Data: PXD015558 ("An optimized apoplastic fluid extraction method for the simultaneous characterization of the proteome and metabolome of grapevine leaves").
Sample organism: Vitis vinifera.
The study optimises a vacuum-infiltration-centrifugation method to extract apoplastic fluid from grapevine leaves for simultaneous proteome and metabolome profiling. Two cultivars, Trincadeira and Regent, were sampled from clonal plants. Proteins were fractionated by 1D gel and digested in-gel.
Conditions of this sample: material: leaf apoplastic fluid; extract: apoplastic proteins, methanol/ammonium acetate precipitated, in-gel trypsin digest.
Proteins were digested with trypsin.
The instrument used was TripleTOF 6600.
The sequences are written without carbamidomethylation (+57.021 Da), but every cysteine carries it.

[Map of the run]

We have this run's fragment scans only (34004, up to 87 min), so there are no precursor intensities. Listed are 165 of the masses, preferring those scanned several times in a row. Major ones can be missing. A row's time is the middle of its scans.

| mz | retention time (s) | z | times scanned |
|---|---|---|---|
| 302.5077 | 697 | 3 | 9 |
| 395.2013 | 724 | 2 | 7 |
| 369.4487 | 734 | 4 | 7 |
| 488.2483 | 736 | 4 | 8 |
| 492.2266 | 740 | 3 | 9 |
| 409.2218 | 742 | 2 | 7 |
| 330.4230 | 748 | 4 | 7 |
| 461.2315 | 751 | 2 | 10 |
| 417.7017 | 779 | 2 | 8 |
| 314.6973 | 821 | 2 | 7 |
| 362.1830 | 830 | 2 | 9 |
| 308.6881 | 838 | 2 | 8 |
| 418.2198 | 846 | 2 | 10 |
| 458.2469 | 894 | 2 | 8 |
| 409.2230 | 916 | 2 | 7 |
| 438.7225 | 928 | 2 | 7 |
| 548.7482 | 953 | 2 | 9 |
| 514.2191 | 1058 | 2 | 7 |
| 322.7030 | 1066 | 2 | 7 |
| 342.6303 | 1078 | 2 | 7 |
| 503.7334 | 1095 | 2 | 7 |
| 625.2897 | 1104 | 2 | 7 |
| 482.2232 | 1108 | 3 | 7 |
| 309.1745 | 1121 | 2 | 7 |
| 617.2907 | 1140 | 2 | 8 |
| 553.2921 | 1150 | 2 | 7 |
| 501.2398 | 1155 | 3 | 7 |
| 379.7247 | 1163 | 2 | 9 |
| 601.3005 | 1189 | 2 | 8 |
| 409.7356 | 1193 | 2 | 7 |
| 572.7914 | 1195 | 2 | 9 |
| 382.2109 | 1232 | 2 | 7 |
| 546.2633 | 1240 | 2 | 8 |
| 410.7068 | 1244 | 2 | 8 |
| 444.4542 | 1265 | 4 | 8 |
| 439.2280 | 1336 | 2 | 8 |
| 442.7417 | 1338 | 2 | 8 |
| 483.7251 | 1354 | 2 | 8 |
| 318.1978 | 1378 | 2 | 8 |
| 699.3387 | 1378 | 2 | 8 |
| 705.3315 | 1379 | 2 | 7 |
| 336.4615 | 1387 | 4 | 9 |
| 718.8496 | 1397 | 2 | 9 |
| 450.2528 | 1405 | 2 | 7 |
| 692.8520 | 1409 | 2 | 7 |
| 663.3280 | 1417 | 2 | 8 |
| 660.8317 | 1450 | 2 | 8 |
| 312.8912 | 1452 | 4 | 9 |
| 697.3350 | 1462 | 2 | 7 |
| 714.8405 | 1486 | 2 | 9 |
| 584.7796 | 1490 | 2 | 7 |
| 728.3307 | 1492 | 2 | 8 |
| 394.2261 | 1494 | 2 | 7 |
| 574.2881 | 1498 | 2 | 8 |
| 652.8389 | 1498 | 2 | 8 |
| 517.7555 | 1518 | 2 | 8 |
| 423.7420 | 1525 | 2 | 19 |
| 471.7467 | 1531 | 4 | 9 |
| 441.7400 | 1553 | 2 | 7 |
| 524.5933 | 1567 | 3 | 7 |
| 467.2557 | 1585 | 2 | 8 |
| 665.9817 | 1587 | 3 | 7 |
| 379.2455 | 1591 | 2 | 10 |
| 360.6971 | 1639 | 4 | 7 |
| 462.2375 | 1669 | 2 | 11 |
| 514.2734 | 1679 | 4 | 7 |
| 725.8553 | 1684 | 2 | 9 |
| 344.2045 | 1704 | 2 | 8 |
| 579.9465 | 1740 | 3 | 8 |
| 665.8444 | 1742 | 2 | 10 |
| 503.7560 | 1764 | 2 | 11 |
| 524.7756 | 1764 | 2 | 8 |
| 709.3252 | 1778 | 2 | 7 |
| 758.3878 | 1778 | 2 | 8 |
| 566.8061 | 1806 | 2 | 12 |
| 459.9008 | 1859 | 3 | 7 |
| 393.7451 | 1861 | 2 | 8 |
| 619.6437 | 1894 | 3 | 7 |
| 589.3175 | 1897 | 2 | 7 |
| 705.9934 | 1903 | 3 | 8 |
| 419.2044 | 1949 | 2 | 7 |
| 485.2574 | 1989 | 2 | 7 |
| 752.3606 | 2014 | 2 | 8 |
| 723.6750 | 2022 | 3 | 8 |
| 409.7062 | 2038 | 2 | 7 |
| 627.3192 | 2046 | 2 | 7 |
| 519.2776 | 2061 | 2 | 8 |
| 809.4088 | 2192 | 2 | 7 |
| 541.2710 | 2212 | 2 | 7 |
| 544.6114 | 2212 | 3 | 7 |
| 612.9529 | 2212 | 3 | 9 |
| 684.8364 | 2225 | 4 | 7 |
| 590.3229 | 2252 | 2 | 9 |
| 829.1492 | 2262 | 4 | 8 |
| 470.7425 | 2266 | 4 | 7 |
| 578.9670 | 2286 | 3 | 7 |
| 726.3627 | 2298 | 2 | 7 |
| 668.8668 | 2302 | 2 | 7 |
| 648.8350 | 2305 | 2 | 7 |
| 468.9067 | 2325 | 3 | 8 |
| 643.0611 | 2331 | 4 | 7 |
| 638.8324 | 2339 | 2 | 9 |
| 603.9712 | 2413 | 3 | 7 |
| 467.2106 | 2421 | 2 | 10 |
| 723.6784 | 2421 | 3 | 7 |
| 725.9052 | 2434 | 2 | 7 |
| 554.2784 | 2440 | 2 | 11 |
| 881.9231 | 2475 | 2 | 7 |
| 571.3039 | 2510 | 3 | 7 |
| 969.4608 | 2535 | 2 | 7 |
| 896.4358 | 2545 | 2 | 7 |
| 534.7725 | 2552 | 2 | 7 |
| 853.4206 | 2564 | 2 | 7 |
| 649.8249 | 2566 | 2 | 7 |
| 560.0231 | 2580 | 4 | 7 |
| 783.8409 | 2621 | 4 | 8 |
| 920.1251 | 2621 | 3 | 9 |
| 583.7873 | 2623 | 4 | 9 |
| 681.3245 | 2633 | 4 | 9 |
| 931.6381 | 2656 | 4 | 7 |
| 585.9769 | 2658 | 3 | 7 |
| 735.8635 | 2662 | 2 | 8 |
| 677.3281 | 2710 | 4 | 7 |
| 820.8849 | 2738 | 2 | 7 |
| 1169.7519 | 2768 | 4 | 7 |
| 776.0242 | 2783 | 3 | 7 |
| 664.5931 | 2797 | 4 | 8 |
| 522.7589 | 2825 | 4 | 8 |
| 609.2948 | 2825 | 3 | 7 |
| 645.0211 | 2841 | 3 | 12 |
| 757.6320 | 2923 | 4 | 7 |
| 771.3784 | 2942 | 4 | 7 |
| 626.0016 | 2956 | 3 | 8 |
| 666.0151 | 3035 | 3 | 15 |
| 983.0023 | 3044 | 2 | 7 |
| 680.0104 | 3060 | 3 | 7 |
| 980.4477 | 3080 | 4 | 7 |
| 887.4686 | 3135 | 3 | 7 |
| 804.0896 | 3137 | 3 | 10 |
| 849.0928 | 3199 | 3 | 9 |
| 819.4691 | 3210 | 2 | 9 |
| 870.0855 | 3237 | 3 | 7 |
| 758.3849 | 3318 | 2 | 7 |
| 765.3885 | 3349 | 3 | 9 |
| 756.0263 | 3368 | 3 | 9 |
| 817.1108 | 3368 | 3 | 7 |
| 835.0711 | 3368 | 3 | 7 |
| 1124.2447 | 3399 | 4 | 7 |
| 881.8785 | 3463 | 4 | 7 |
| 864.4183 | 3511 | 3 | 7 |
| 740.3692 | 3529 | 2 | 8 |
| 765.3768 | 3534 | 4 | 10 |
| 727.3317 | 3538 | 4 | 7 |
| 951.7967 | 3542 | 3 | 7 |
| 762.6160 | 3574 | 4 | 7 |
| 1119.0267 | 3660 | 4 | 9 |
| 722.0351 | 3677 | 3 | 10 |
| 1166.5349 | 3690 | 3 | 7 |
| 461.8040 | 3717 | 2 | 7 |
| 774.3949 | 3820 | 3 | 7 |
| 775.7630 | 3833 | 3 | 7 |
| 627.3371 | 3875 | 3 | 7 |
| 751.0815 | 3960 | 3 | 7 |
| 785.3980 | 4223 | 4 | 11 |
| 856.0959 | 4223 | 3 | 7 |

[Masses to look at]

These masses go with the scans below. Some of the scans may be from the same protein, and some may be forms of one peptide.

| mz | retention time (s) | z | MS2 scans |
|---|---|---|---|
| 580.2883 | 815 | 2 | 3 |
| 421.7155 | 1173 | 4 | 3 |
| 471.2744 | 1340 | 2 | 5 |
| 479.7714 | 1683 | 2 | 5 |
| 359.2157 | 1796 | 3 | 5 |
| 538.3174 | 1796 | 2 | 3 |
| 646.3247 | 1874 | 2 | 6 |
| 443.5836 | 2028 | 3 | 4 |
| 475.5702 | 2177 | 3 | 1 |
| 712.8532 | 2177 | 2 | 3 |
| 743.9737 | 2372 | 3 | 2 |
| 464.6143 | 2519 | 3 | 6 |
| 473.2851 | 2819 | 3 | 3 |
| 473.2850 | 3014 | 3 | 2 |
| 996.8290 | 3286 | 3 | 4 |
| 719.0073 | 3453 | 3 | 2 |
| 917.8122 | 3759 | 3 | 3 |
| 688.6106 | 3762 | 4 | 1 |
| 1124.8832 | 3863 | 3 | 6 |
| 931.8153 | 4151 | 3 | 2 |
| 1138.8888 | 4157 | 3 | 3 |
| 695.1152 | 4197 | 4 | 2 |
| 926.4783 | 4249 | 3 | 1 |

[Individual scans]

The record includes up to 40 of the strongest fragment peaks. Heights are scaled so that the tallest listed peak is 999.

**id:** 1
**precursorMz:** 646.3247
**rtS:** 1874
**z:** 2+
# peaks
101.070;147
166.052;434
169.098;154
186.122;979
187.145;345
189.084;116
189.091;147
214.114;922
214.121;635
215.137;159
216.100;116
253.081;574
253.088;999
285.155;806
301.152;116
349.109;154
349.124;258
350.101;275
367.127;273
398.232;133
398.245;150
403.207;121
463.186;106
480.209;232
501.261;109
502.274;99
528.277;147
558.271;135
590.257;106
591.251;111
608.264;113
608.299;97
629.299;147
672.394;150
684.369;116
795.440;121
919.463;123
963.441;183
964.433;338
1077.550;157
Suggested sequence: NVALNTAQINSM[Oxidation], 90%
From: Beta-galactosidase (VIT_06s0004g03020, D7SKW9)
Matched peaks: 101.070 [immonium Q]; 166.052 [y1]; 186.122 [a2]; 189.084 [y2-CH4SO]; 214.121 [b2]; 216.100 [int. NT]; 253.088 [y2]; 285.155 [b3]; 301.152 [int. TAQ]; 349.124 [y3-H2O]; 350.101 [y3-NH3]; 367.127 [y3]; 398.232 [int. VALN]; 398.245 [b4]; 463.186 [y4-NH3]; 480.209 [y4]; 590.257 [y5-H2O]; 591.251 [y5-NH3]; 608.264 [y5]; 684.369 [b7]

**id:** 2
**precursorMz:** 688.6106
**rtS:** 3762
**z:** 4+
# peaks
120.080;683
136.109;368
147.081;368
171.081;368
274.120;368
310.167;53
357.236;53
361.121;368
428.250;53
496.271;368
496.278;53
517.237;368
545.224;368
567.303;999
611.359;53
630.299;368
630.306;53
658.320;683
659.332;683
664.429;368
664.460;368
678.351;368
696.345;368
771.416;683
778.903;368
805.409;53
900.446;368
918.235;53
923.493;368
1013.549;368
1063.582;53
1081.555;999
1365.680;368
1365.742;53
Suggested sequence: LCEAALIATDPTITSLGTNLEASVYK, 90%
From: Beta-galactosidase (VIT_06s0004g03020, D7SKW9)
Matched peaks: 147.081 [y2-NH3++]; 274.120 [b2]; 310.167 [y2]; 361.121 [int. CEA]; 496.278 [y4]; 517.237 [a5]; 545.224 [b5]; 567.303 [y5]; 658.320 [b6]; 678.351 [y6-H2O]; 696.345 [y6]; 771.416 [b7]; 923.493 [y8]; 1063.582 [y10-H2O]; 1081.555 [y10]; 1365.680 [y13-NH3]

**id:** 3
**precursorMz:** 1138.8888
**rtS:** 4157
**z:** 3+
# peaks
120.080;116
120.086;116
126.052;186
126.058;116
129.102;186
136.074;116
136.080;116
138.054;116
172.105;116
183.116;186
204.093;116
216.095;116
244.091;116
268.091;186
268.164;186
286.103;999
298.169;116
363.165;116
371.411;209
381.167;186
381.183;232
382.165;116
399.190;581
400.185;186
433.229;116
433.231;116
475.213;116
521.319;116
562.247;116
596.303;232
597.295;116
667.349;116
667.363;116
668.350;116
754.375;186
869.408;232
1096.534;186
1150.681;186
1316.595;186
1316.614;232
Suggested sequence: [Acetyl]-ENLYASQGGPIILSQIENEYGNIDSAYGSAAK, 40%
From: Beta-galactosidase (VIT_06s0004g03020, D7SKW9), if the peptide is right
Matched peaks: 129.102 [y1-H2O]; 136.074 [immonium Y]; 216.095 [int. SQ]; 244.091 [int. EN]; 268.091 [b2-H2O]; 268.164 [int. GPI]; 286.103 [b2]; 381.183 [b3-H2O]; 382.165 [b3-NH3]; 399.190 [b3]; 400.185 [int. GNID]; 433.231 [y5]; 562.247 [b4]; 596.303 [y6]; 667.349 [y7]; 754.375 [y8]; 869.408 [y9]; 1096.534 [y11]; 1316.614 [y13]

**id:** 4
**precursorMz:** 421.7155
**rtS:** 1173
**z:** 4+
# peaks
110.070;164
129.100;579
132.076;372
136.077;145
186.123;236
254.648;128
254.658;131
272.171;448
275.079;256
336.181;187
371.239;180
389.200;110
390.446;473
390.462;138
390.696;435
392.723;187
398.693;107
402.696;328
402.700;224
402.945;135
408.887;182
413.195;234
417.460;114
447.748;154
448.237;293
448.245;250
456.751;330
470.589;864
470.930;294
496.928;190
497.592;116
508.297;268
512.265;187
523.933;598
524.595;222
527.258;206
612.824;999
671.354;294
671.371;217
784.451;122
Suggested sequence: NCGKPSQQLYHVPR, 99%
From: Beta-galactosidase (VIT_06s0004g03020, D7SKW9)
Matched peaks: 110.070 [immonium H]; 136.077 [immonium Y]; 186.123 [y3++]; 254.648 [y4++]; 272.171 [y2]; 275.079 [b2]; 336.181 [y5++]; 371.239 [y3]; 392.723 [y6++]; 408.887 [y10+++]; 417.460 [precursor-NH3++++]; 448.245 [y7-NH3++]; 456.751 [y7++]; 470.589 [y12+++]; 470.930 [y12+++ isotope]; 508.297 [y4]; 512.265 [y8-NH3++]; 523.933 [y13+++]; 612.824 [y10++]; 671.354 [y5]; 784.451 [y6]

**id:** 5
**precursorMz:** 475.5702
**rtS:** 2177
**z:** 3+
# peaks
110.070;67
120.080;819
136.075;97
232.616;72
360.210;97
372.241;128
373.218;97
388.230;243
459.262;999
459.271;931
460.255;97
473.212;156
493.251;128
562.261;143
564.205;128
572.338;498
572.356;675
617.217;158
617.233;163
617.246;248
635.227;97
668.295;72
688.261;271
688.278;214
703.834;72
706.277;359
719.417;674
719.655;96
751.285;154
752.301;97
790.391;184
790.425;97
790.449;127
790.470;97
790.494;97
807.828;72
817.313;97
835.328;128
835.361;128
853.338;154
Suggested sequence: TGTGSCAAFLANVR, 90%
From: Beta-galactosidase (VIT_06s0004g03020, D7SKW9)
Matched peaks: 120.080 [immonium F]; 360.210 [y6++]; 388.230 [y3]; 459.271 [y4]; 564.205 [b6]; 572.356 [y5]; 617.233 [b7-H2O]; 635.227 [b7]; 688.278 [b8-H2O]; 706.277 [b8]; 719.417 [y6]; 790.449 [y7]; 835.328 [b9-H2O]; 853.338 [b9]

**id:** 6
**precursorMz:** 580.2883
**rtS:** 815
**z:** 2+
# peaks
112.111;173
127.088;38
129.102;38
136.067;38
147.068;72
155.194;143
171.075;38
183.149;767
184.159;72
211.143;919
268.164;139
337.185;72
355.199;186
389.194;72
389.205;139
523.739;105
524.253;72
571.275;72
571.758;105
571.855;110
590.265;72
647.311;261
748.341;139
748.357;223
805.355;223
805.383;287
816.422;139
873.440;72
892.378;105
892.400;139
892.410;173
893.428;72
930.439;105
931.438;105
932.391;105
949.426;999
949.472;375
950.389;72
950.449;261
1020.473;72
Suggested sequence: [Delta:H(2)C(2)]-LAGSGTGNSGNAK, 75%
From: Beta-galactosidase (VIT_06s0004g03020, D7SKW9), if the peptide is right
Matched peaks: 112.111 [a1]; 129.102 [y1-H2O]; 183.149 [a2]; 211.143 [b2]; 268.164 [b3]; 337.185 [b4-H2O]; 355.199 [b4]; 389.205 [y4]; 571.275 [precursor-H2O++]; 647.311 [y7]; 748.357 [y8]; 805.383 [y9]; 892.410 [y10]; 893.428 [y10 isotope]; 931.438 [y11-H2O]; 932.391 [y11-NH3]; 949.426 [y11]; 1020.473 [y12]

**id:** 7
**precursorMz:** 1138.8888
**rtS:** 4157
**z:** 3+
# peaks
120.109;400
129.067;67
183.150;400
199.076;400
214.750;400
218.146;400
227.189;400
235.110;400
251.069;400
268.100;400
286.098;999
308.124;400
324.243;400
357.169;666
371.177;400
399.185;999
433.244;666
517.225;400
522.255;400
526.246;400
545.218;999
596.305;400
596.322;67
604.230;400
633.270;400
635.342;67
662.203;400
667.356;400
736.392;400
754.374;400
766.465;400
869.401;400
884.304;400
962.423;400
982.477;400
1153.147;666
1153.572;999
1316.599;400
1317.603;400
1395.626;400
Suggested sequence: [Acetyl]-ENLYASQGGPIILSQIENEYGNIDSAYGSAAK, 40%
From: Beta-galactosidase (VIT_06s0004g03020, D7SKW9), if the peptide is right
Matched peaks: 218.146 [y2]; 235.110 [int. YA]; 268.100 [b2-H2O]; 286.098 [b2]; 308.124 [int. YGS]; 399.185 [b3]; 433.244 [y5]; 545.218 [b4-NH3]; 596.305 [y6]; 633.270 [b5]; 667.356 [y7]; 736.392 [y8-H2O]; 754.374 [y8]; 869.401 [y9]; 962.423 [b9]; 982.477 [y10]; 1153.572 [y12]; 1316.599 [y13]; 1317.603 [y13 isotope]

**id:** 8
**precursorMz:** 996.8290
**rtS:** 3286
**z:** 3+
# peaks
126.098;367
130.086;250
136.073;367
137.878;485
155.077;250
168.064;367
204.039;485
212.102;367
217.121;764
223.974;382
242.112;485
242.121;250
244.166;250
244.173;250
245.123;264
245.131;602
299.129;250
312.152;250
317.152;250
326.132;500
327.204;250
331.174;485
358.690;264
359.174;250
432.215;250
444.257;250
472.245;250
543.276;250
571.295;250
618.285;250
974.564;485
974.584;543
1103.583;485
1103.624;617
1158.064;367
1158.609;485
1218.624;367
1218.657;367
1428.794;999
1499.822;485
Suggested sequence: TTGGPFIATSYDYDAPIDEYGLLRQPK, 90%
From: Beta-galactosidase (VIT_06s0004g03020, D7SKW9)
Matched peaks: 130.086 [y1-NH3]; 136.073 [immonium Y]; 212.102 [int. GGP]; 242.112 [b3-H2O]; 244.166 [y2]; 317.152 [b4]; 359.174 [int. GGPF]; 618.285 [int. PIDEY]; 974.584 [y8]; 1103.624 [y9]; 1158.064 [y20++]; 1218.657 [y10]; 1428.794 [y12]; 1499.822 [y13]

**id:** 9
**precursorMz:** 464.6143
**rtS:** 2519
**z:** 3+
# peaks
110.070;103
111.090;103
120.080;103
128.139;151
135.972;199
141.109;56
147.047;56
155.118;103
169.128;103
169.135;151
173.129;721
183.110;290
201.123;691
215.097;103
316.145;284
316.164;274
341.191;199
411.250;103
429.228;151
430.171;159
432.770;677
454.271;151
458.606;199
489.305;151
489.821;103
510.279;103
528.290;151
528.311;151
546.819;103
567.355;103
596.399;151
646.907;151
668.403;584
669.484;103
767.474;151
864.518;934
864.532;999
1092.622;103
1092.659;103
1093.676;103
Suggested sequence: VTVDIPVTLIHGK, 99%
From: Beta-galactosidase (VIT_06s0004g03020, D7SKW9)
Matched peaks: 110.070 [immonium H]; 173.129 [a2]; 183.110 [b2-H2O]; 201.123 [b2]; 215.097 [int. VD]; 316.145 [int. TVD]; 341.191 [y3]; 429.228 [int. TVDI]; 432.770 [y8++]; 454.271 [y4]; 458.606 [precursor-H2O+++]; 489.305 [y9++]; 510.279 [b5-H2O]; 528.311 [b5]; 546.819 [y10++]; 567.355 [y5]; 646.907 [y12++]; 668.403 [y6]; 767.474 [y7]; 864.532 [y8]; 1092.659 [y10]; 1093.676 [y10 isotope]

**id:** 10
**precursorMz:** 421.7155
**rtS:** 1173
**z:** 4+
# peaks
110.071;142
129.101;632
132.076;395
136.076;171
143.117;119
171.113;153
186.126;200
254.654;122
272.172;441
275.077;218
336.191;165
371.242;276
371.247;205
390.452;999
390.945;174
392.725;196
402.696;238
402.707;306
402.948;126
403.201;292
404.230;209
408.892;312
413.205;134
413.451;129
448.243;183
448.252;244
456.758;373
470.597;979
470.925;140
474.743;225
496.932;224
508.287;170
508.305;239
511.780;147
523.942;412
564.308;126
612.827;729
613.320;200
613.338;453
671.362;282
Same precursor as scan 4 and at about the same time. The peaks in common include scan 4's y5, y5++, y6++, y7++, y10++, y10+++, y12+++ and y13+++.
Suggested sequence: NCGKPSQQLYHVPR, 99%
From: Beta-galactosidase (VIT_06s0004g03020, D7SKW9)
Matched peaks: 110.071 [immonium H]; 136.076 [immonium Y]; 186.126 [y3++]; 254.654 [y4++]; 272.172 [y2]; 275.077 [b2]; 336.191 [y5++]; 371.242 [y3]; 392.725 [y6++]; 408.892 [y10+++]; 448.243 [y7-NH3++]; 456.758 [y7++]; 470.597 [y12+++]; 470.925 [y12+++ isotope]; 508.305 [y4]; 523.942 [y13+++]; 564.308 [y9++]; 612.827 [y10++]; 613.320 [y10++ isotope]; 613.338 [y10++ isotope]; 671.362 [y5]

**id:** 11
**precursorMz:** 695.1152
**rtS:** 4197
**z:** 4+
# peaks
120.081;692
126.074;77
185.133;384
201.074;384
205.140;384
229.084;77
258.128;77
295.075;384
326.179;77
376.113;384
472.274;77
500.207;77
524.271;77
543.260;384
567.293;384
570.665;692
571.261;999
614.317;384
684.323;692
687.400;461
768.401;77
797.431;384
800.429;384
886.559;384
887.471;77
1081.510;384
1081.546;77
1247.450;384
Suggested sequence: [Delta:H(2)C(2)]-LCEAALIATDPTITSLGTNLEASVYK, 35%
From: Beta-galactosidase (VIT_06s0004g03020, D7SKW9), if the peptide is right
Matched peaks: 500.207 [b4]; 543.260 [a5]; 567.293 [y5]; 571.261 [b5]; 684.323 [b6]; 797.431 [b7]; 1081.546 [y10]

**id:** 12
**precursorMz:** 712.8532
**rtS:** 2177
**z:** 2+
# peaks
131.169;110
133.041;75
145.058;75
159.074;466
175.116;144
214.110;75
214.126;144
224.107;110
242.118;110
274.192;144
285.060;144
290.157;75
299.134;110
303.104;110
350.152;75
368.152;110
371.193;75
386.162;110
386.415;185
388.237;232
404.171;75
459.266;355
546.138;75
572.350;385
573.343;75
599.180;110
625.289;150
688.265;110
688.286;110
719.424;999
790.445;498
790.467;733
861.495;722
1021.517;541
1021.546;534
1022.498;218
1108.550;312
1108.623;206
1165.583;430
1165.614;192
Same neutral mass as scan 5, in a different charge state and at about the same time. Recurring here: that scan's y3, y4, y5, y6 and y7.
Suggested sequence: TGTGSCAAFLANVR, 99%
From: Beta-galactosidase (VIT_06s0004g03020, D7SKW9)
Matched peaks: 133.041 [immonium C(cam)]; 145.058 [int. GS]; 159.074 [b2]; 175.116 [y1]; 242.118 [b3-H2O]; 274.192 [y2]; 299.134 [b4-H2O]; 371.193 [y3-NH3]; 386.162 [b5-H2O]; 388.237 [y3]; 404.171 [b5]; 459.266 [y4]; 572.350 [y5]; 573.343 [y5 isotope]; 625.289 [y12-NH3++]; 688.265 [b8-H2O]; 719.424 [y6]; 790.467 [y7]; 861.495 [y8]; 1021.517 [y9]; 1108.550 [y10]; 1165.583 [y11]

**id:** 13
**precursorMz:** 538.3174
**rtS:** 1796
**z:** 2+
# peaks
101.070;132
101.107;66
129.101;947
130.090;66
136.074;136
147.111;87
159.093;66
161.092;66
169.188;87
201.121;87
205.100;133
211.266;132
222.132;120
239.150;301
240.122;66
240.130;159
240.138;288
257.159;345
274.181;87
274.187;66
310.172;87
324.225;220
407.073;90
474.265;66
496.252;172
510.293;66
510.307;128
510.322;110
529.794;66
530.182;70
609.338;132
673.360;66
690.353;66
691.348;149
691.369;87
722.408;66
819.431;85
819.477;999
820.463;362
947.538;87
Suggested sequence: KQPLIWYK, 99%
From: Beta-galactosidase (VIT_06s0004g03020, D7SKW9)
Matched peaks: 101.070 [immonium Q]; 101.107 [a1]; 129.101 [y1-H2O]; 130.090 [y1-NH3]; 136.074 [immonium Y]; 147.111 [y1]; 159.093 [immonium W]; 239.150 [b2-H2O]; 240.138 [b2-NH3]; 257.159 [b2]; 310.172 [y2]; 324.225 [int. PLI]; 474.265 [y7++]; 496.252 [y3]; 510.307 [int. PLIW]; 529.794 [precursor-NH3++]; 609.338 [y4]; 673.360 [int. PLIWY]; 722.408 [y5]; 819.477 [y6]; 947.538 [y7]

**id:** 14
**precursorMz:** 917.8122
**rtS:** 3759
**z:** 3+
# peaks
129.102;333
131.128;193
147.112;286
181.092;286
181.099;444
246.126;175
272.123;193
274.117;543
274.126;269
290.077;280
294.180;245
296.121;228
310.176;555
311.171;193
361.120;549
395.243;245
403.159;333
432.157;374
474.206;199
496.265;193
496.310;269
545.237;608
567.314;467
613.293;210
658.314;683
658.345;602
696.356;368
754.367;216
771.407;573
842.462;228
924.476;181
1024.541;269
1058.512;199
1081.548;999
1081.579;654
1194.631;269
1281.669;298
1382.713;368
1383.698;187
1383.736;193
Same neutral mass as scan 2, in a different charge state and at about the same time. Shared peaks include scan 2's b5, b6, b7, y2, y4, y5, y6 and y10.
Suggested sequence: LCEAALIATDPTITSLGTNLEASVYK, 99%
From: Beta-galactosidase (VIT_06s0004g03020, D7SKW9)
Matched peaks: 129.102 [y1-H2O]; 147.112 [y1]; 246.126 [a2]; 272.123 [int. EAA]; 274.126 [b2]; 290.077 [int. CE]; 310.176 [y2]; 361.120 [int. CEA]; 403.159 [b3]; 432.157 [int. CEAA]; 474.206 [b4]; 496.265 [y4]; 545.237 [b5]; 567.314 [y5]; 658.314 [b6]; 696.356 [y6]; 771.407 [b7]; 842.462 [b8]; 1024.541 [y9]; 1058.512 [b10]; 1081.548 [y10]; 1194.631 [y11]; 1281.669 [y12]; 1382.713 [y13]; 1383.698 [y13 isotope]; 1383.736 [y13 isotope]

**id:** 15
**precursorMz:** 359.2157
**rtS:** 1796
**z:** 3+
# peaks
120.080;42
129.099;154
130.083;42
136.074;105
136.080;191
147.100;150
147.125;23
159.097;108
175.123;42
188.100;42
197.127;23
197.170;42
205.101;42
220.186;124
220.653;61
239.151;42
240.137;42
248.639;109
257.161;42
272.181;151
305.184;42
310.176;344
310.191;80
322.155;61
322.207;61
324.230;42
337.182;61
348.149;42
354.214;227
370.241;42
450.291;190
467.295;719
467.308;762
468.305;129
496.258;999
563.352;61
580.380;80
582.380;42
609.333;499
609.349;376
The same neutral mass as scan 13, at another charge and at about the same time. Shared peaks include that scan's b2, y2, y3 and y4.
Suggested sequence: KQPLIWYK, 99%
From: Beta-galactosidase (VIT_06s0004g03020, D7SKW9)
Matched peaks: 120.080 [b2-H2O++]; 130.083 [y1-NH3]; 136.074 [immonium Y]; 239.151 [b2-H2O]; 240.137 [b2-NH3]; 248.639 [y3++]; 257.161 [b2]; 310.176 [y2]; 324.230 [int. PLI]; 337.182 [b3-NH3]; 354.214 [b3]; 467.295 [b4]; 468.305 [b4 isotope]; 496.258 [y3]; 563.352 [b5-NH3]; 580.380 [b5]; 609.333 [y4]

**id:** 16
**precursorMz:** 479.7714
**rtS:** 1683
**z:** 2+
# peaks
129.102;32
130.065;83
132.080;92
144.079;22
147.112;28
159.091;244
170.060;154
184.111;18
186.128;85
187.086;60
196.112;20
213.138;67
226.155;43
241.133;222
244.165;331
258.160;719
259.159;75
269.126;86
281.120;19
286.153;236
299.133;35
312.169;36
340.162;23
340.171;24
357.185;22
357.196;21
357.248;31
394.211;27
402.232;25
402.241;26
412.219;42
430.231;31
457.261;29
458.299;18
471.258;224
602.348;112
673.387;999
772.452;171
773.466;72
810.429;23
Suggested sequence: WVAGSTLPK, 99%
From: Beta-galactosidase (VIT_06s0004g03020, D7SKW9)
Matched peaks: 129.102 [y1-H2O]; 147.112 [y1]; 159.091 [immonium W]; 226.155 [y2-H2O]; 244.165 [y2]; 258.160 [a2]; 259.159 [a2 isotope]; 286.153 [b2]; 357.248 [y3]; 458.299 [y4]; 471.258 [precursor-NH3++]; 602.348 [y6]; 673.387 [y7]; 772.452 [y8]; 773.466 [y8 isotope]

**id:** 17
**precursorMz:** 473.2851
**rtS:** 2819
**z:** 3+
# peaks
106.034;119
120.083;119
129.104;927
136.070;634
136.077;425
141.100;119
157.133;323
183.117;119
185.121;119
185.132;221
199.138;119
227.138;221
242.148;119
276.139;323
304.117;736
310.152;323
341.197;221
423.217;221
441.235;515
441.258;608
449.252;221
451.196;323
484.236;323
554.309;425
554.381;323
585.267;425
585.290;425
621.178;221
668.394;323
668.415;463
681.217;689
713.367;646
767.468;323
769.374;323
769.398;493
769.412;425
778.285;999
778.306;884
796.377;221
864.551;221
Compared with scan 9, this peptide measures about 26.01 Da heavier. Recurring here: scan 9's y3, y6, y7 and y8. Shifted by that mass: that scan's b2 to 227.138.
Suggested sequence: [Delta:H(2)C(2)]-VTVDIPVTLIHGK, 85%
From: Beta-galactosidase (VIT_06s0004g03020, D7SKW9)
Matched peaks: 129.104 [y1-H2O]; 199.138 [a2]; 227.138 [b2]; 341.197 [y3]; 423.217 [b4-H2O]; 441.235 [b4]; 554.309 [b5]; 668.415 [y6]; 767.468 [y7]; 864.551 [y8]

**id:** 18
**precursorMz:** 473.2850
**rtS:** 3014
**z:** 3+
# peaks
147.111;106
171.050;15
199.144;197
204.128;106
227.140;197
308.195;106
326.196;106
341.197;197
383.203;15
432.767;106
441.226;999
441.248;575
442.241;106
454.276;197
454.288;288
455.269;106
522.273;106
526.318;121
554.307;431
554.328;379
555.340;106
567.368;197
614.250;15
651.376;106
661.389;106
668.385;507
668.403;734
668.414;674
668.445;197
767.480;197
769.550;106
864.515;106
Same precursor as scan 17, but 3 min later. Shared peaks include that scan's b2, b4, y3, y6 and y7.
Suggested sequence: [Delta:H(2)C(2)]-VTVDIPVTLIHGK, 90%
From: Beta-galactosidase (VIT_06s0004g03020, D7SKW9)
Matched peaks: 147.111 [y1]; 199.144 [a2]; 204.128 [y2]; 227.140 [b2]; 308.195 [b3-H2O]; 326.196 [b3]; 341.197 [y3]; 432.767 [y8++]; 441.226 [b4]; 454.276 [y4]; 526.318 [a5]; 554.328 [b5]; 555.340 [b5 isotope]; 567.368 [y5]; 651.376 [b6]; 668.414 [y6]; 767.480 [y7]; 864.515 [y8]

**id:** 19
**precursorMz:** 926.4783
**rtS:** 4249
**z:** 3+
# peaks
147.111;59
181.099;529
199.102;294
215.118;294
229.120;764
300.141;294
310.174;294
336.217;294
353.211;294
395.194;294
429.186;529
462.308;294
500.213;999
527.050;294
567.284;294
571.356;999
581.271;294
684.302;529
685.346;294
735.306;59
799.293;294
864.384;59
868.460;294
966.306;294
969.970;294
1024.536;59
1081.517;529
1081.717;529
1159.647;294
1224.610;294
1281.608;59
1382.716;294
Suggested sequence: [Delta:H(2)C(2)]-LCEAALIATDPTITSLGTNLEASVYK, 40%
From: Beta-galactosidase (VIT_06s0004g03020, D7SKW9), if the peptide is right
Matched peaks: 147.111 [y1]; 300.141 [b2]; 310.174 [y2]; 429.186 [b3]; 500.213 [b4]; 868.460 [b8]; 1024.536 [y9]; 1081.517 [y10]; 1382.716 [y13]

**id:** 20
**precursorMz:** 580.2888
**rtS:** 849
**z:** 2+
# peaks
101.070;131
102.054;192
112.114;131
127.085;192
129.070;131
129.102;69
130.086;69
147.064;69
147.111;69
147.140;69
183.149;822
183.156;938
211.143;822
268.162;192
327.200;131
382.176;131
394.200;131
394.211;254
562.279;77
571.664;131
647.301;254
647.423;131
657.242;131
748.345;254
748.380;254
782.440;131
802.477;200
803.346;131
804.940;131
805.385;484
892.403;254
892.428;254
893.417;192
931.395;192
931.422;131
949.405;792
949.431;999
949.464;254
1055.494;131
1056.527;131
Suggested sequence: [Delta:H(2)C(2)]-LAGSGTGNSGNAK, 75%
From: Beta-galactosidase (VIT_06s0004g03020, D7SKW9), if the peptide is right
Matched peaks: 112.114 [a1]; 129.102 [y1-H2O]; 130.086 [y1-NH3]; 147.111 [y1]; 183.149 [a2]; 211.143 [b2]; 268.162 [b3]; 394.211 [b5-H2O]; 647.301 [y7]; 748.345 [y8]; 805.385 [y9]; 892.403 [y10]; 893.417 [y10 isotope]; 931.422 [y11-H2O]; 949.431 [y11]

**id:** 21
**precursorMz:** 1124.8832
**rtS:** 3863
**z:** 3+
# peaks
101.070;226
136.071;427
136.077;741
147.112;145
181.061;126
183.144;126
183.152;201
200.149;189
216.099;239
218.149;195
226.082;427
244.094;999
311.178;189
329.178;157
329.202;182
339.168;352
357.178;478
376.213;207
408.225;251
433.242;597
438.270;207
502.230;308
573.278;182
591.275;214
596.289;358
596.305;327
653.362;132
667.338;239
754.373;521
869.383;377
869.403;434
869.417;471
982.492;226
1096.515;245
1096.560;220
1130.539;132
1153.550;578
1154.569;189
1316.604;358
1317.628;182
Suggested sequence: ENLYASQGGPIILSQIENEYGNIDSAYGSAAK, 99%
From: Beta-galactosidase (VIT_06s0004g03020, D7SKW9)
Matched peaks: 101.070 [immonium Q]; 136.077 [immonium Y]; 147.112 [y1]; 216.099 [a2]; 218.149 [y2]; 226.082 [b2-H2O]; 244.094 [b2]; 329.178 [a3]; 339.168 [b3-H2O]; 357.178 [b3]; 376.213 [y4]; 433.242 [y5]; 502.230 [b4-H2O]; 573.278 [b5-H2O]; 591.275 [b5]; 596.305 [y6]; 667.338 [y7]; 754.373 [y8]; 869.403 [y9]; 982.492 [y10]; 1096.515 [y11]; 1130.539 [b11]; 1153.550 [y12]; 1154.569 [y12 isotope]; 1316.604 [y13]; 1317.628 [y13 isotope]

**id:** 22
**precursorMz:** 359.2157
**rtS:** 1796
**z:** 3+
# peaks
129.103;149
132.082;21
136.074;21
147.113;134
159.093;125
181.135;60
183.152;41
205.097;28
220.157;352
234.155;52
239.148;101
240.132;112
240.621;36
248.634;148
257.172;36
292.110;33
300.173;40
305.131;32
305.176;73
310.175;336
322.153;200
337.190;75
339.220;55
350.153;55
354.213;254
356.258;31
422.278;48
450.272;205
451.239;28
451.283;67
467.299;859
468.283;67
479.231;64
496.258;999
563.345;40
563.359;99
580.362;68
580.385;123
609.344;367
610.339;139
The same precursor as scan 15 and at about the same time. Recurring here: that scan's b3, b4, b5, y2, y3, y3++ and y4.
Suggested sequence: KQPLIWYK, 99%
From: Beta-galactosidase (VIT_06s0004g03020, D7SKW9)
Matched peaks: 129.103 [y1-H2O]; 136.074 [immonium Y]; 147.113 [y1]; 159.093 [immonium W]; 234.155 [b4++]; 239.148 [b2-H2O]; 240.132 [b2-NH3]; 248.634 [y3++]; 300.173 [int. IW]; 305.176 [y4++]; 310.175 [y2]; 322.153 [int. WY-CO]; 337.190 [b3-NH3]; 350.153 [int. WY]; 354.213 [b3]; 450.272 [b4-NH3]; 451.283 [b4-NH3 isotope]; 467.299 [b4]; 479.231 [y3-NH3]; 496.258 [y3]; 563.359 [b5-NH3]; 580.385 [b5]; 609.344 [y4]; 610.339 [y4 isotope]

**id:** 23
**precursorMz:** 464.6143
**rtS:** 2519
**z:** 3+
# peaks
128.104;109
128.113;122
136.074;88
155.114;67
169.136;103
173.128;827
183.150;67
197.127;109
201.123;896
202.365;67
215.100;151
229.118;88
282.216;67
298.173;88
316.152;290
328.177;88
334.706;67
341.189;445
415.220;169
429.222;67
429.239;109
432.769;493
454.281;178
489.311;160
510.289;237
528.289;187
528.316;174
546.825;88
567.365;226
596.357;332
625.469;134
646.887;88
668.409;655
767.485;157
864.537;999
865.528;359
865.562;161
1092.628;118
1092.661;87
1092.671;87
Same precursor as scan 9 and at about the same time. The peaks in common include scan 9's y4, y5, y6, y7, y8, y8++, y9++ and y10++.
Suggested sequence: VTVDIPVTLIHGK, 99%
From: Beta-galactosidase (VIT_06s0004g03020, D7SKW9)
Matched peaks: 169.136 [int. PV-CO]; 173.128 [a2]; 197.127 [int. PV]; 201.123 [b2]; 215.100 [int. VD]; 229.118 [int. DI]; 298.173 [int. PVT]; 316.152 [int. TVD]; 334.706 [y6++]; 341.189 [y3]; 415.220 [b4]; 429.239 [int. TVDI]; 432.769 [y8++]; 454.281 [y4]; 489.311 [y9++]; 510.289 [b5-H2O]; 528.289 [b5]; 546.825 [y10++]; 567.365 [y5]; 596.357 [y11++]; 646.887 [y12++]; 668.409 [y6]; 767.485 [y7]; 864.537 [y8]; 865.528 [y8 isotope]; 1092.628 [y10]

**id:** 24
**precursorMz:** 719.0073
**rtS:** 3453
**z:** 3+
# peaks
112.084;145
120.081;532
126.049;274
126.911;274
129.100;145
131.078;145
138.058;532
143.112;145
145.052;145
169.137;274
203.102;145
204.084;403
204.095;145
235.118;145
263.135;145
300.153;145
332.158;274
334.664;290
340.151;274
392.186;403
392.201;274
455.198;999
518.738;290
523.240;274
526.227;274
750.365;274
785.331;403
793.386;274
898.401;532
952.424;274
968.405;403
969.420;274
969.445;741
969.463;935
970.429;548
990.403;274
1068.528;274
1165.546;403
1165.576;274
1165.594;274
Suggested sequence: TTFDAPAGNDPVALDFMGMGK, 90%
From: Beta-galactosidase (VIT_06s0004g03020, D7SKW9)
Matched peaks: 120.081 [immonium F]; 129.100 [y1-H2O]; 203.102 [b2]; 300.153 [int. ALD]; 332.158 [b3-H2O]; 392.201 [y4]; 523.240 [y5]; 785.331 [y7]; 898.401 [y8]; 952.424 [y9-NH3]; 968.405 [y19-NH3++]; 969.445 [y9]; 990.403 [b10]; 1068.528 [y10]; 1165.576 [y11]

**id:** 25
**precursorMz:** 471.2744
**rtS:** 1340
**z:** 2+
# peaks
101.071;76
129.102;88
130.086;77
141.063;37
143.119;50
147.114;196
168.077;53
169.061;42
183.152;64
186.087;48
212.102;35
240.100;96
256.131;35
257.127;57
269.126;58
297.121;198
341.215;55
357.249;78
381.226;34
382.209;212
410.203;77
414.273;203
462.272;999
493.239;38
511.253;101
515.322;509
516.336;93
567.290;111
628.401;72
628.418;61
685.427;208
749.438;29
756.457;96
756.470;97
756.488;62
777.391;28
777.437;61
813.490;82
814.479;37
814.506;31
Suggested sequence: QGAGITGPIK, 99%
From: Beta-galactosidase (VIT_06s0004g03020, D7SKW9)
Matched peaks: 101.071 [a1]; 129.102 [y1-H2O]; 130.086 [y1-NH3]; 147.114 [y1]; 168.077 [b2-H2O]; 169.061 [b2-NH3]; 186.087 [b2]; 240.100 [b3-NH3]; 256.131 [int. TGP]; 257.127 [b3]; 297.121 [b4-NH3]; 357.249 [y3]; 410.203 [b5-NH3]; 414.273 [y4]; 462.272 [precursor-H2O++]; 511.253 [b6-NH3]; 515.322 [y5]; 567.290 [b7-H2O]; 628.401 [y6]; 685.427 [y7]; 756.457 [y8]; 777.437 [b9-H2O]; 813.490 [y9]; 814.479 [y9 isotope]; 814.506 [y9 isotope]

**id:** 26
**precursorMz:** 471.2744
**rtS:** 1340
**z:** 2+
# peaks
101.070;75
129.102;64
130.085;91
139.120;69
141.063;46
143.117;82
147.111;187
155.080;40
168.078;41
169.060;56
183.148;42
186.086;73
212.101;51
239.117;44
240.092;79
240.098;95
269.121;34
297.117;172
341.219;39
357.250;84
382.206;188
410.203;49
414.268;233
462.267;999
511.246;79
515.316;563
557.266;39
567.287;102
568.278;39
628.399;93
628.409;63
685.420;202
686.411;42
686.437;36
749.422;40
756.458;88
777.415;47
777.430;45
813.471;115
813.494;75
The same precursor as scan 25 and at about the same time. The peaks in common include that scan's y1, y3, y4, y5, y6, y7, y8 and y9.
Suggested sequence: QGAGITGPIK, 99%
From: Beta-galactosidase (VIT_06s0004g03020, D7SKW9)
Matched peaks: 101.070 [a1]; 129.102 [y1-H2O]; 130.085 [y1-NH3]; 147.111 [y1]; 155.080 [int. GP]; 168.078 [b2-H2O]; 169.060 [b2-NH3]; 186.086 [b2]; 240.098 [b3-NH3]; 297.117 [b4-NH3]; 357.250 [y3]; 410.203 [b5-NH3]; 414.268 [y4]; 462.267 [precursor-H2O++]; 511.246 [b6-NH3]; 515.316 [y5]; 567.287 [b7-H2O]; 628.399 [y6]; 685.420 [y7]; 756.458 [y8]; 777.415 [b9-H2O]; 813.471 [y9]

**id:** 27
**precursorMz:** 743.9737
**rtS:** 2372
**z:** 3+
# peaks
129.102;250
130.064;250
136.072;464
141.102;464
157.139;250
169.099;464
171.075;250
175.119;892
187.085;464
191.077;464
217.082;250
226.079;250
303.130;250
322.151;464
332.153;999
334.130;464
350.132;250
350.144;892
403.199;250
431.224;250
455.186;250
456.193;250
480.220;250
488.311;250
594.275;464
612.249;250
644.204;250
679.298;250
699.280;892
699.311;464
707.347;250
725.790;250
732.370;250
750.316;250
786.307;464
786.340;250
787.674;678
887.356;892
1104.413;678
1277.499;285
Suggested sequence: YWPAYVSSN[Deamidated]GGCTSSCNYR, 70%; alternatively YWPAYVSSNGGCTSSCNYR at M+1, 15%
From: Beta-galactosidase (VIT_06s0004g03020, D7SKW9)
Matched peaks (best match): 136.072 [a1]; 175.119 [y1]; 322.151 [a2]; 332.153 [int. PAY]; 350.144 [b2]; 431.224 [int. PAYV]; 612.249 [y4]; 699.280 [y5]; 786.307 [y6]; 887.356 [y7]; 1104.413 [y9]

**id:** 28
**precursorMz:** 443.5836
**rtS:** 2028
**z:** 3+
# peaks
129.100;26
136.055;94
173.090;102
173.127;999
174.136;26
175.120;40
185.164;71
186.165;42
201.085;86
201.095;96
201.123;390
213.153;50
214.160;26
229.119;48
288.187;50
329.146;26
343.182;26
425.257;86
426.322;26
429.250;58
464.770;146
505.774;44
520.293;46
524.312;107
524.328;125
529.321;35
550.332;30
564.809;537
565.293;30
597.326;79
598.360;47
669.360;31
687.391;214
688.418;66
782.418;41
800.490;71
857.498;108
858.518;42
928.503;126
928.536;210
Suggested sequence: TVAEAGLYVHLR, 99%
From: Beta-galactosidase (VIT_06s0004g03020, D7SKW9)
Matched peaks: 173.090 [int. AE-CO]; 173.127 [a2]; 175.120 [y1]; 201.085 [int. AE]; 201.123 [b2]; 329.146 [int. AEAG]; 425.257 [y3]; 429.250 [y7++]; 464.770 [y8++]; 520.293 [y9-H2O++]; 524.328 [y4]; 564.809 [y10++]; 687.391 [y5]; 857.498 [y7]; 928.536 [y8]

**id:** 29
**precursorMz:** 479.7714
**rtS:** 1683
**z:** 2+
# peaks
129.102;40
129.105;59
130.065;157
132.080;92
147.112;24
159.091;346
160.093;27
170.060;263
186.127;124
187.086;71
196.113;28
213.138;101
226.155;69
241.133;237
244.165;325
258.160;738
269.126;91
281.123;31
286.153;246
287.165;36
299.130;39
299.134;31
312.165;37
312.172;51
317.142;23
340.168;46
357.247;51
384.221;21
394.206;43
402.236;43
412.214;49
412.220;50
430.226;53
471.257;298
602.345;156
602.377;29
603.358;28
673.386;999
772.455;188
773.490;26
The same precursor as scan 16 and at about the same time. The peaks in common include scan 16's b2, y1, y2, y3, y6, y7 and y8.
Suggested sequence: WVAGSTLPK, 99%
From: Beta-galactosidase (VIT_06s0004g03020, D7SKW9)
Matched peaks: 129.102 [y1-H2O]; 147.112 [y1]; 159.091 [immonium W]; 160.093 [immonium W isotope]; 226.155 [y2-H2O]; 244.165 [y2]; 258.160 [a2]; 286.153 [b2]; 317.142 [int. AGST]; 357.247 [y3]; 471.257 [precursor-NH3++]; 602.345 [y6]; 603.358 [y6 isotope]; 673.386 [y7]; 772.455 [y8]

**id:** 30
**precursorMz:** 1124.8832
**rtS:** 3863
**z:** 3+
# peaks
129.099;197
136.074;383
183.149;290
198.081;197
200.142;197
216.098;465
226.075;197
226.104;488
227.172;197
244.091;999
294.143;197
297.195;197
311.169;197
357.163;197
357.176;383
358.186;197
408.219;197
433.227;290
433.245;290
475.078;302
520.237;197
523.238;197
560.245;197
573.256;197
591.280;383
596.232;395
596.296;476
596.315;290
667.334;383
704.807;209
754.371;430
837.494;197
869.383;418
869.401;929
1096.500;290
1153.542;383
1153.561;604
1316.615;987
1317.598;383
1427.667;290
The same precursor as scan 21 and at about the same time. Recurring here: scan 21's y5, y6, y7, y8, y9, y11, y12 and y13.
Suggested sequence: ENLYASQGGPIILSQIENEYGNIDSAYGSAAK, 90%
From: Beta-galactosidase (VIT_06s0004g03020, D7SKW9)
Matched peaks: 129.099 [y1-H2O]; 136.074 [immonium Y]; 200.142 [y2-H2O]; 216.098 [a2]; 226.075 [b2-H2O]; 227.172 [int. II]; 244.091 [b2]; 357.176 [b3]; 358.186 [b3 isotope]; 433.245 [y5]; 520.237 [b4]; 573.256 [b5-H2O]; 591.280 [b5]; 596.296 [y6]; 667.334 [y7]; 754.371 [y8]; 869.401 [y9]; 1096.500 [y11]; 1153.542 [y12]; 1316.615 [y13]; 1317.598 [y13 isotope]; 1427.667 [y14-H2O]

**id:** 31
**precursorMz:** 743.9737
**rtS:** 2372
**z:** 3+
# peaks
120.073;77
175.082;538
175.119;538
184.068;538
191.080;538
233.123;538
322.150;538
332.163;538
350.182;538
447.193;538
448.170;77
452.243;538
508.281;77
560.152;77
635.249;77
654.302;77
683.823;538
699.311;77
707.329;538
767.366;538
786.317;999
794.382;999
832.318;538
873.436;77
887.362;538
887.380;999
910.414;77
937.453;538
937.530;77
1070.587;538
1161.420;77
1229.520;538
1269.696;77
Suggested sequence: YWPAYVSSN[Deamidated]GGCTSSCNYR, 80%; alternatively YWPAYVSSNGGCTSSCNYR at M+1, 10%
From: Beta-galactosidase (VIT_06s0004g03020, D7SKW9)
Matched peaks (best match): 175.119 [y1]; 322.150 [a2]; 332.163 [int. PAY]; 447.193 [b3]; 452.243 [y3]; 699.311 [y5]; 786.317 [y6]; 887.362 [y7]; 1161.420 [y10]

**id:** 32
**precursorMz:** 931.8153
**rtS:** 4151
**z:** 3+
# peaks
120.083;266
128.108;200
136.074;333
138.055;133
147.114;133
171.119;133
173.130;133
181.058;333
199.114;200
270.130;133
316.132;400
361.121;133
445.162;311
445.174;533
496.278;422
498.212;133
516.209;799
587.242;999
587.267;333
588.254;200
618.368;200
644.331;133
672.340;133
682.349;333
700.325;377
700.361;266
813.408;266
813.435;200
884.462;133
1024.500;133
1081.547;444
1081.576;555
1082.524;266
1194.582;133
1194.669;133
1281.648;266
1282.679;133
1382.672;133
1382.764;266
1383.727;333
Against scan 14, the neutral mass is about 42.01 Da heavier. Shared peaks include that scan's y1, y4, y10 and y12. Moved by the same mass: scan 14's b2 to 316.132, b3 to 445.174, b4 to 516.209, b5 to 587.242, b6 to 700.325.
Suggested sequence: [Acetyl]-LCEAALIATDPTITSLGTNLEASVYK, 90%
From: Beta-galactosidase (VIT_06s0004g03020, D7SKW9)
Matched peaks: 128.108 [a1]; 136.074 [immonium Y]; 147.114 [y1]; 316.132 [b2]; 361.121 [int. CEA]; 445.174 [b3]; 496.278 [y4]; 498.212 [b4-H2O]; 516.209 [b4]; 587.242 [b5]; 588.254 [b5 isotope]; 672.340 [a6]; 682.349 [b6-H2O]; 700.325 [b6]; 813.408 [b7]; 884.462 [b8]; 1024.500 [y9]; 1081.547 [y10]; 1082.524 [b10-H2O]; 1194.669 [y11]; 1281.648 [y12]; 1382.672 [y13]

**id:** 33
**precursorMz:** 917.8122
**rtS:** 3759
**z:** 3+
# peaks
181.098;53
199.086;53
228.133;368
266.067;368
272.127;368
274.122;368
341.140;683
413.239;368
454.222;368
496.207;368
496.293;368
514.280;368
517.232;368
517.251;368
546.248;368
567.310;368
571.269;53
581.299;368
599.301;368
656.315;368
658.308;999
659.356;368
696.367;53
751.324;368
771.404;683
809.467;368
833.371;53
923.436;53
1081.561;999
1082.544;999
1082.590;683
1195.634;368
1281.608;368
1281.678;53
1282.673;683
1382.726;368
Same precursor as scan 14 and at about the same time. Shared peaks include scan 14's b2, b6, b7, y5, y6, y10, y12 and y13.
Suggested sequence: LCEAALIATDPTITSLGTNLEASVYK, 90%
From: Beta-galactosidase (VIT_06s0004g03020, D7SKW9)
Matched peaks: 272.127 [int. EAA]; 274.122 [b2]; 413.239 [int. PTIT]; 496.293 [y4]; 567.310 [y5]; 658.308 [b6]; 696.367 [y6]; 771.404 [b7]; 809.467 [y7]; 1081.561 [y10]; 1281.678 [y12]; 1382.726 [y13]

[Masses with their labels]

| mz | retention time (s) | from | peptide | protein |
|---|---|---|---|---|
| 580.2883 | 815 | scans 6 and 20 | [Delta:H(2)C(2)]-LAGSGTGNSGNAK (uncertain) | Beta-galactosidase (D7SKW9), if the peptide is right |
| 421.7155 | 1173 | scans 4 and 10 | NCGKPSQQLYHVPR | Beta-galactosidase (D7SKW9) |
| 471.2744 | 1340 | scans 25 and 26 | QGAGITGPIK | Beta-galactosidase (D7SKW9) |
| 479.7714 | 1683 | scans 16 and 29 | WVAGSTLPK | Beta-galactosidase (D7SKW9) |
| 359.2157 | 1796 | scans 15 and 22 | KQPLIWYK | Beta-galactosidase (D7SKW9) |
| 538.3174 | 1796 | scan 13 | KQPLIWYK | Beta-galactosidase (D7SKW9) |
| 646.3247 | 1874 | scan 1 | NVALNTAQINSM[Oxidation] | Beta-galactosidase (D7SKW9) |
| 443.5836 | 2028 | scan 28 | TVAEAGLYVHLR | Beta-galactosidase (D7SKW9) |
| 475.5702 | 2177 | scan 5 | TGTGSCAAFLANVR | Beta-galactosidase (D7SKW9) |
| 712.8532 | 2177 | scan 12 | TGTGSCAAFLANVR | Beta-galactosidase (D7SKW9) |
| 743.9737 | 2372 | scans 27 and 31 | YWPAYVSSN[Deamidated]GGCTSSCNYR (uncertain) | Beta-galactosidase (D7SKW9) |
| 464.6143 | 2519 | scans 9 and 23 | VTVDIPVTLIHGK | Beta-galactosidase (D7SKW9) |
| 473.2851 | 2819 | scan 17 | [Delta:H(2)C(2)]-VTVDIPVTLIHGK | Beta-galactosidase (D7SKW9) |
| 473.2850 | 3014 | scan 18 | [Delta:H(2)C(2)]-VTVDIPVTLIHGK | Beta-galactosidase (D7SKW9) |
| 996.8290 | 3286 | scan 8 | TTGGPFIATSYDYDAPIDEYGLLRQPK | Beta-galactosidase (D7SKW9) |
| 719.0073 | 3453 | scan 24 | TTFDAPAGNDPVALDFMGMGK | Beta-galactosidase (D7SKW9) |
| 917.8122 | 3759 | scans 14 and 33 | LCEAALIATDPTITSLGTNLEASVYK | Beta-galactosidase (D7SKW9) |
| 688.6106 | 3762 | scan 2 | LCEAALIATDPTITSLGTNLEASVYK | Beta-galactosidase (D7SKW9) |
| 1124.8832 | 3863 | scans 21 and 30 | ENLYASQGGPIILSQIENEYGNIDSAYGSAAK | Beta-galactosidase (D7SKW9) |
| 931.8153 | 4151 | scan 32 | [Acetyl]-LCEAALIATDPTITSLGTNLEASVYK | Beta-galactosidase (D7SKW9) |
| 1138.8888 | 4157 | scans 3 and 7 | [Acetyl]-ENLYASQGGPIILSQIENEYGNIDSAYGSAAK (only a guess) | Beta-galactosidase (D7SKW9), if the peptide is right |
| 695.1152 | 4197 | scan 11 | [Delta:H(2)C(2)]-LCEAALIATDPTITSLGTNLEASVYK (only a guess) | Beta-galactosidase (D7SKW9), if the peptide is right |
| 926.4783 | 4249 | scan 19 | [Delta:H(2)C(2)]-LCEAALIATDPTITSLGTNLEASVYK (only a guess) | Beta-galactosidase (D7SKW9), if the peptide is right |

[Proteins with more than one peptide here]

- Scans 1, 2, 4, 5, 8, 9, 10, 12, 13, 14, 15, 16, 17, 18, 21, 22, 23, 24, 25, 26, 27, 28, 29, 30, 31, 32 and 33: 13 peptides of Beta-galactosidase (VIT_06s0004g03020, D7SKW9). These scans cover residues 102-113, 164-195, 301-327, 340-379, 408-419, 531-543, 565-574, 612-649, 662-680 and 691-704 of its 846 residues. Scans 3, 6, 7, 11, 19 and 20 may belong here too.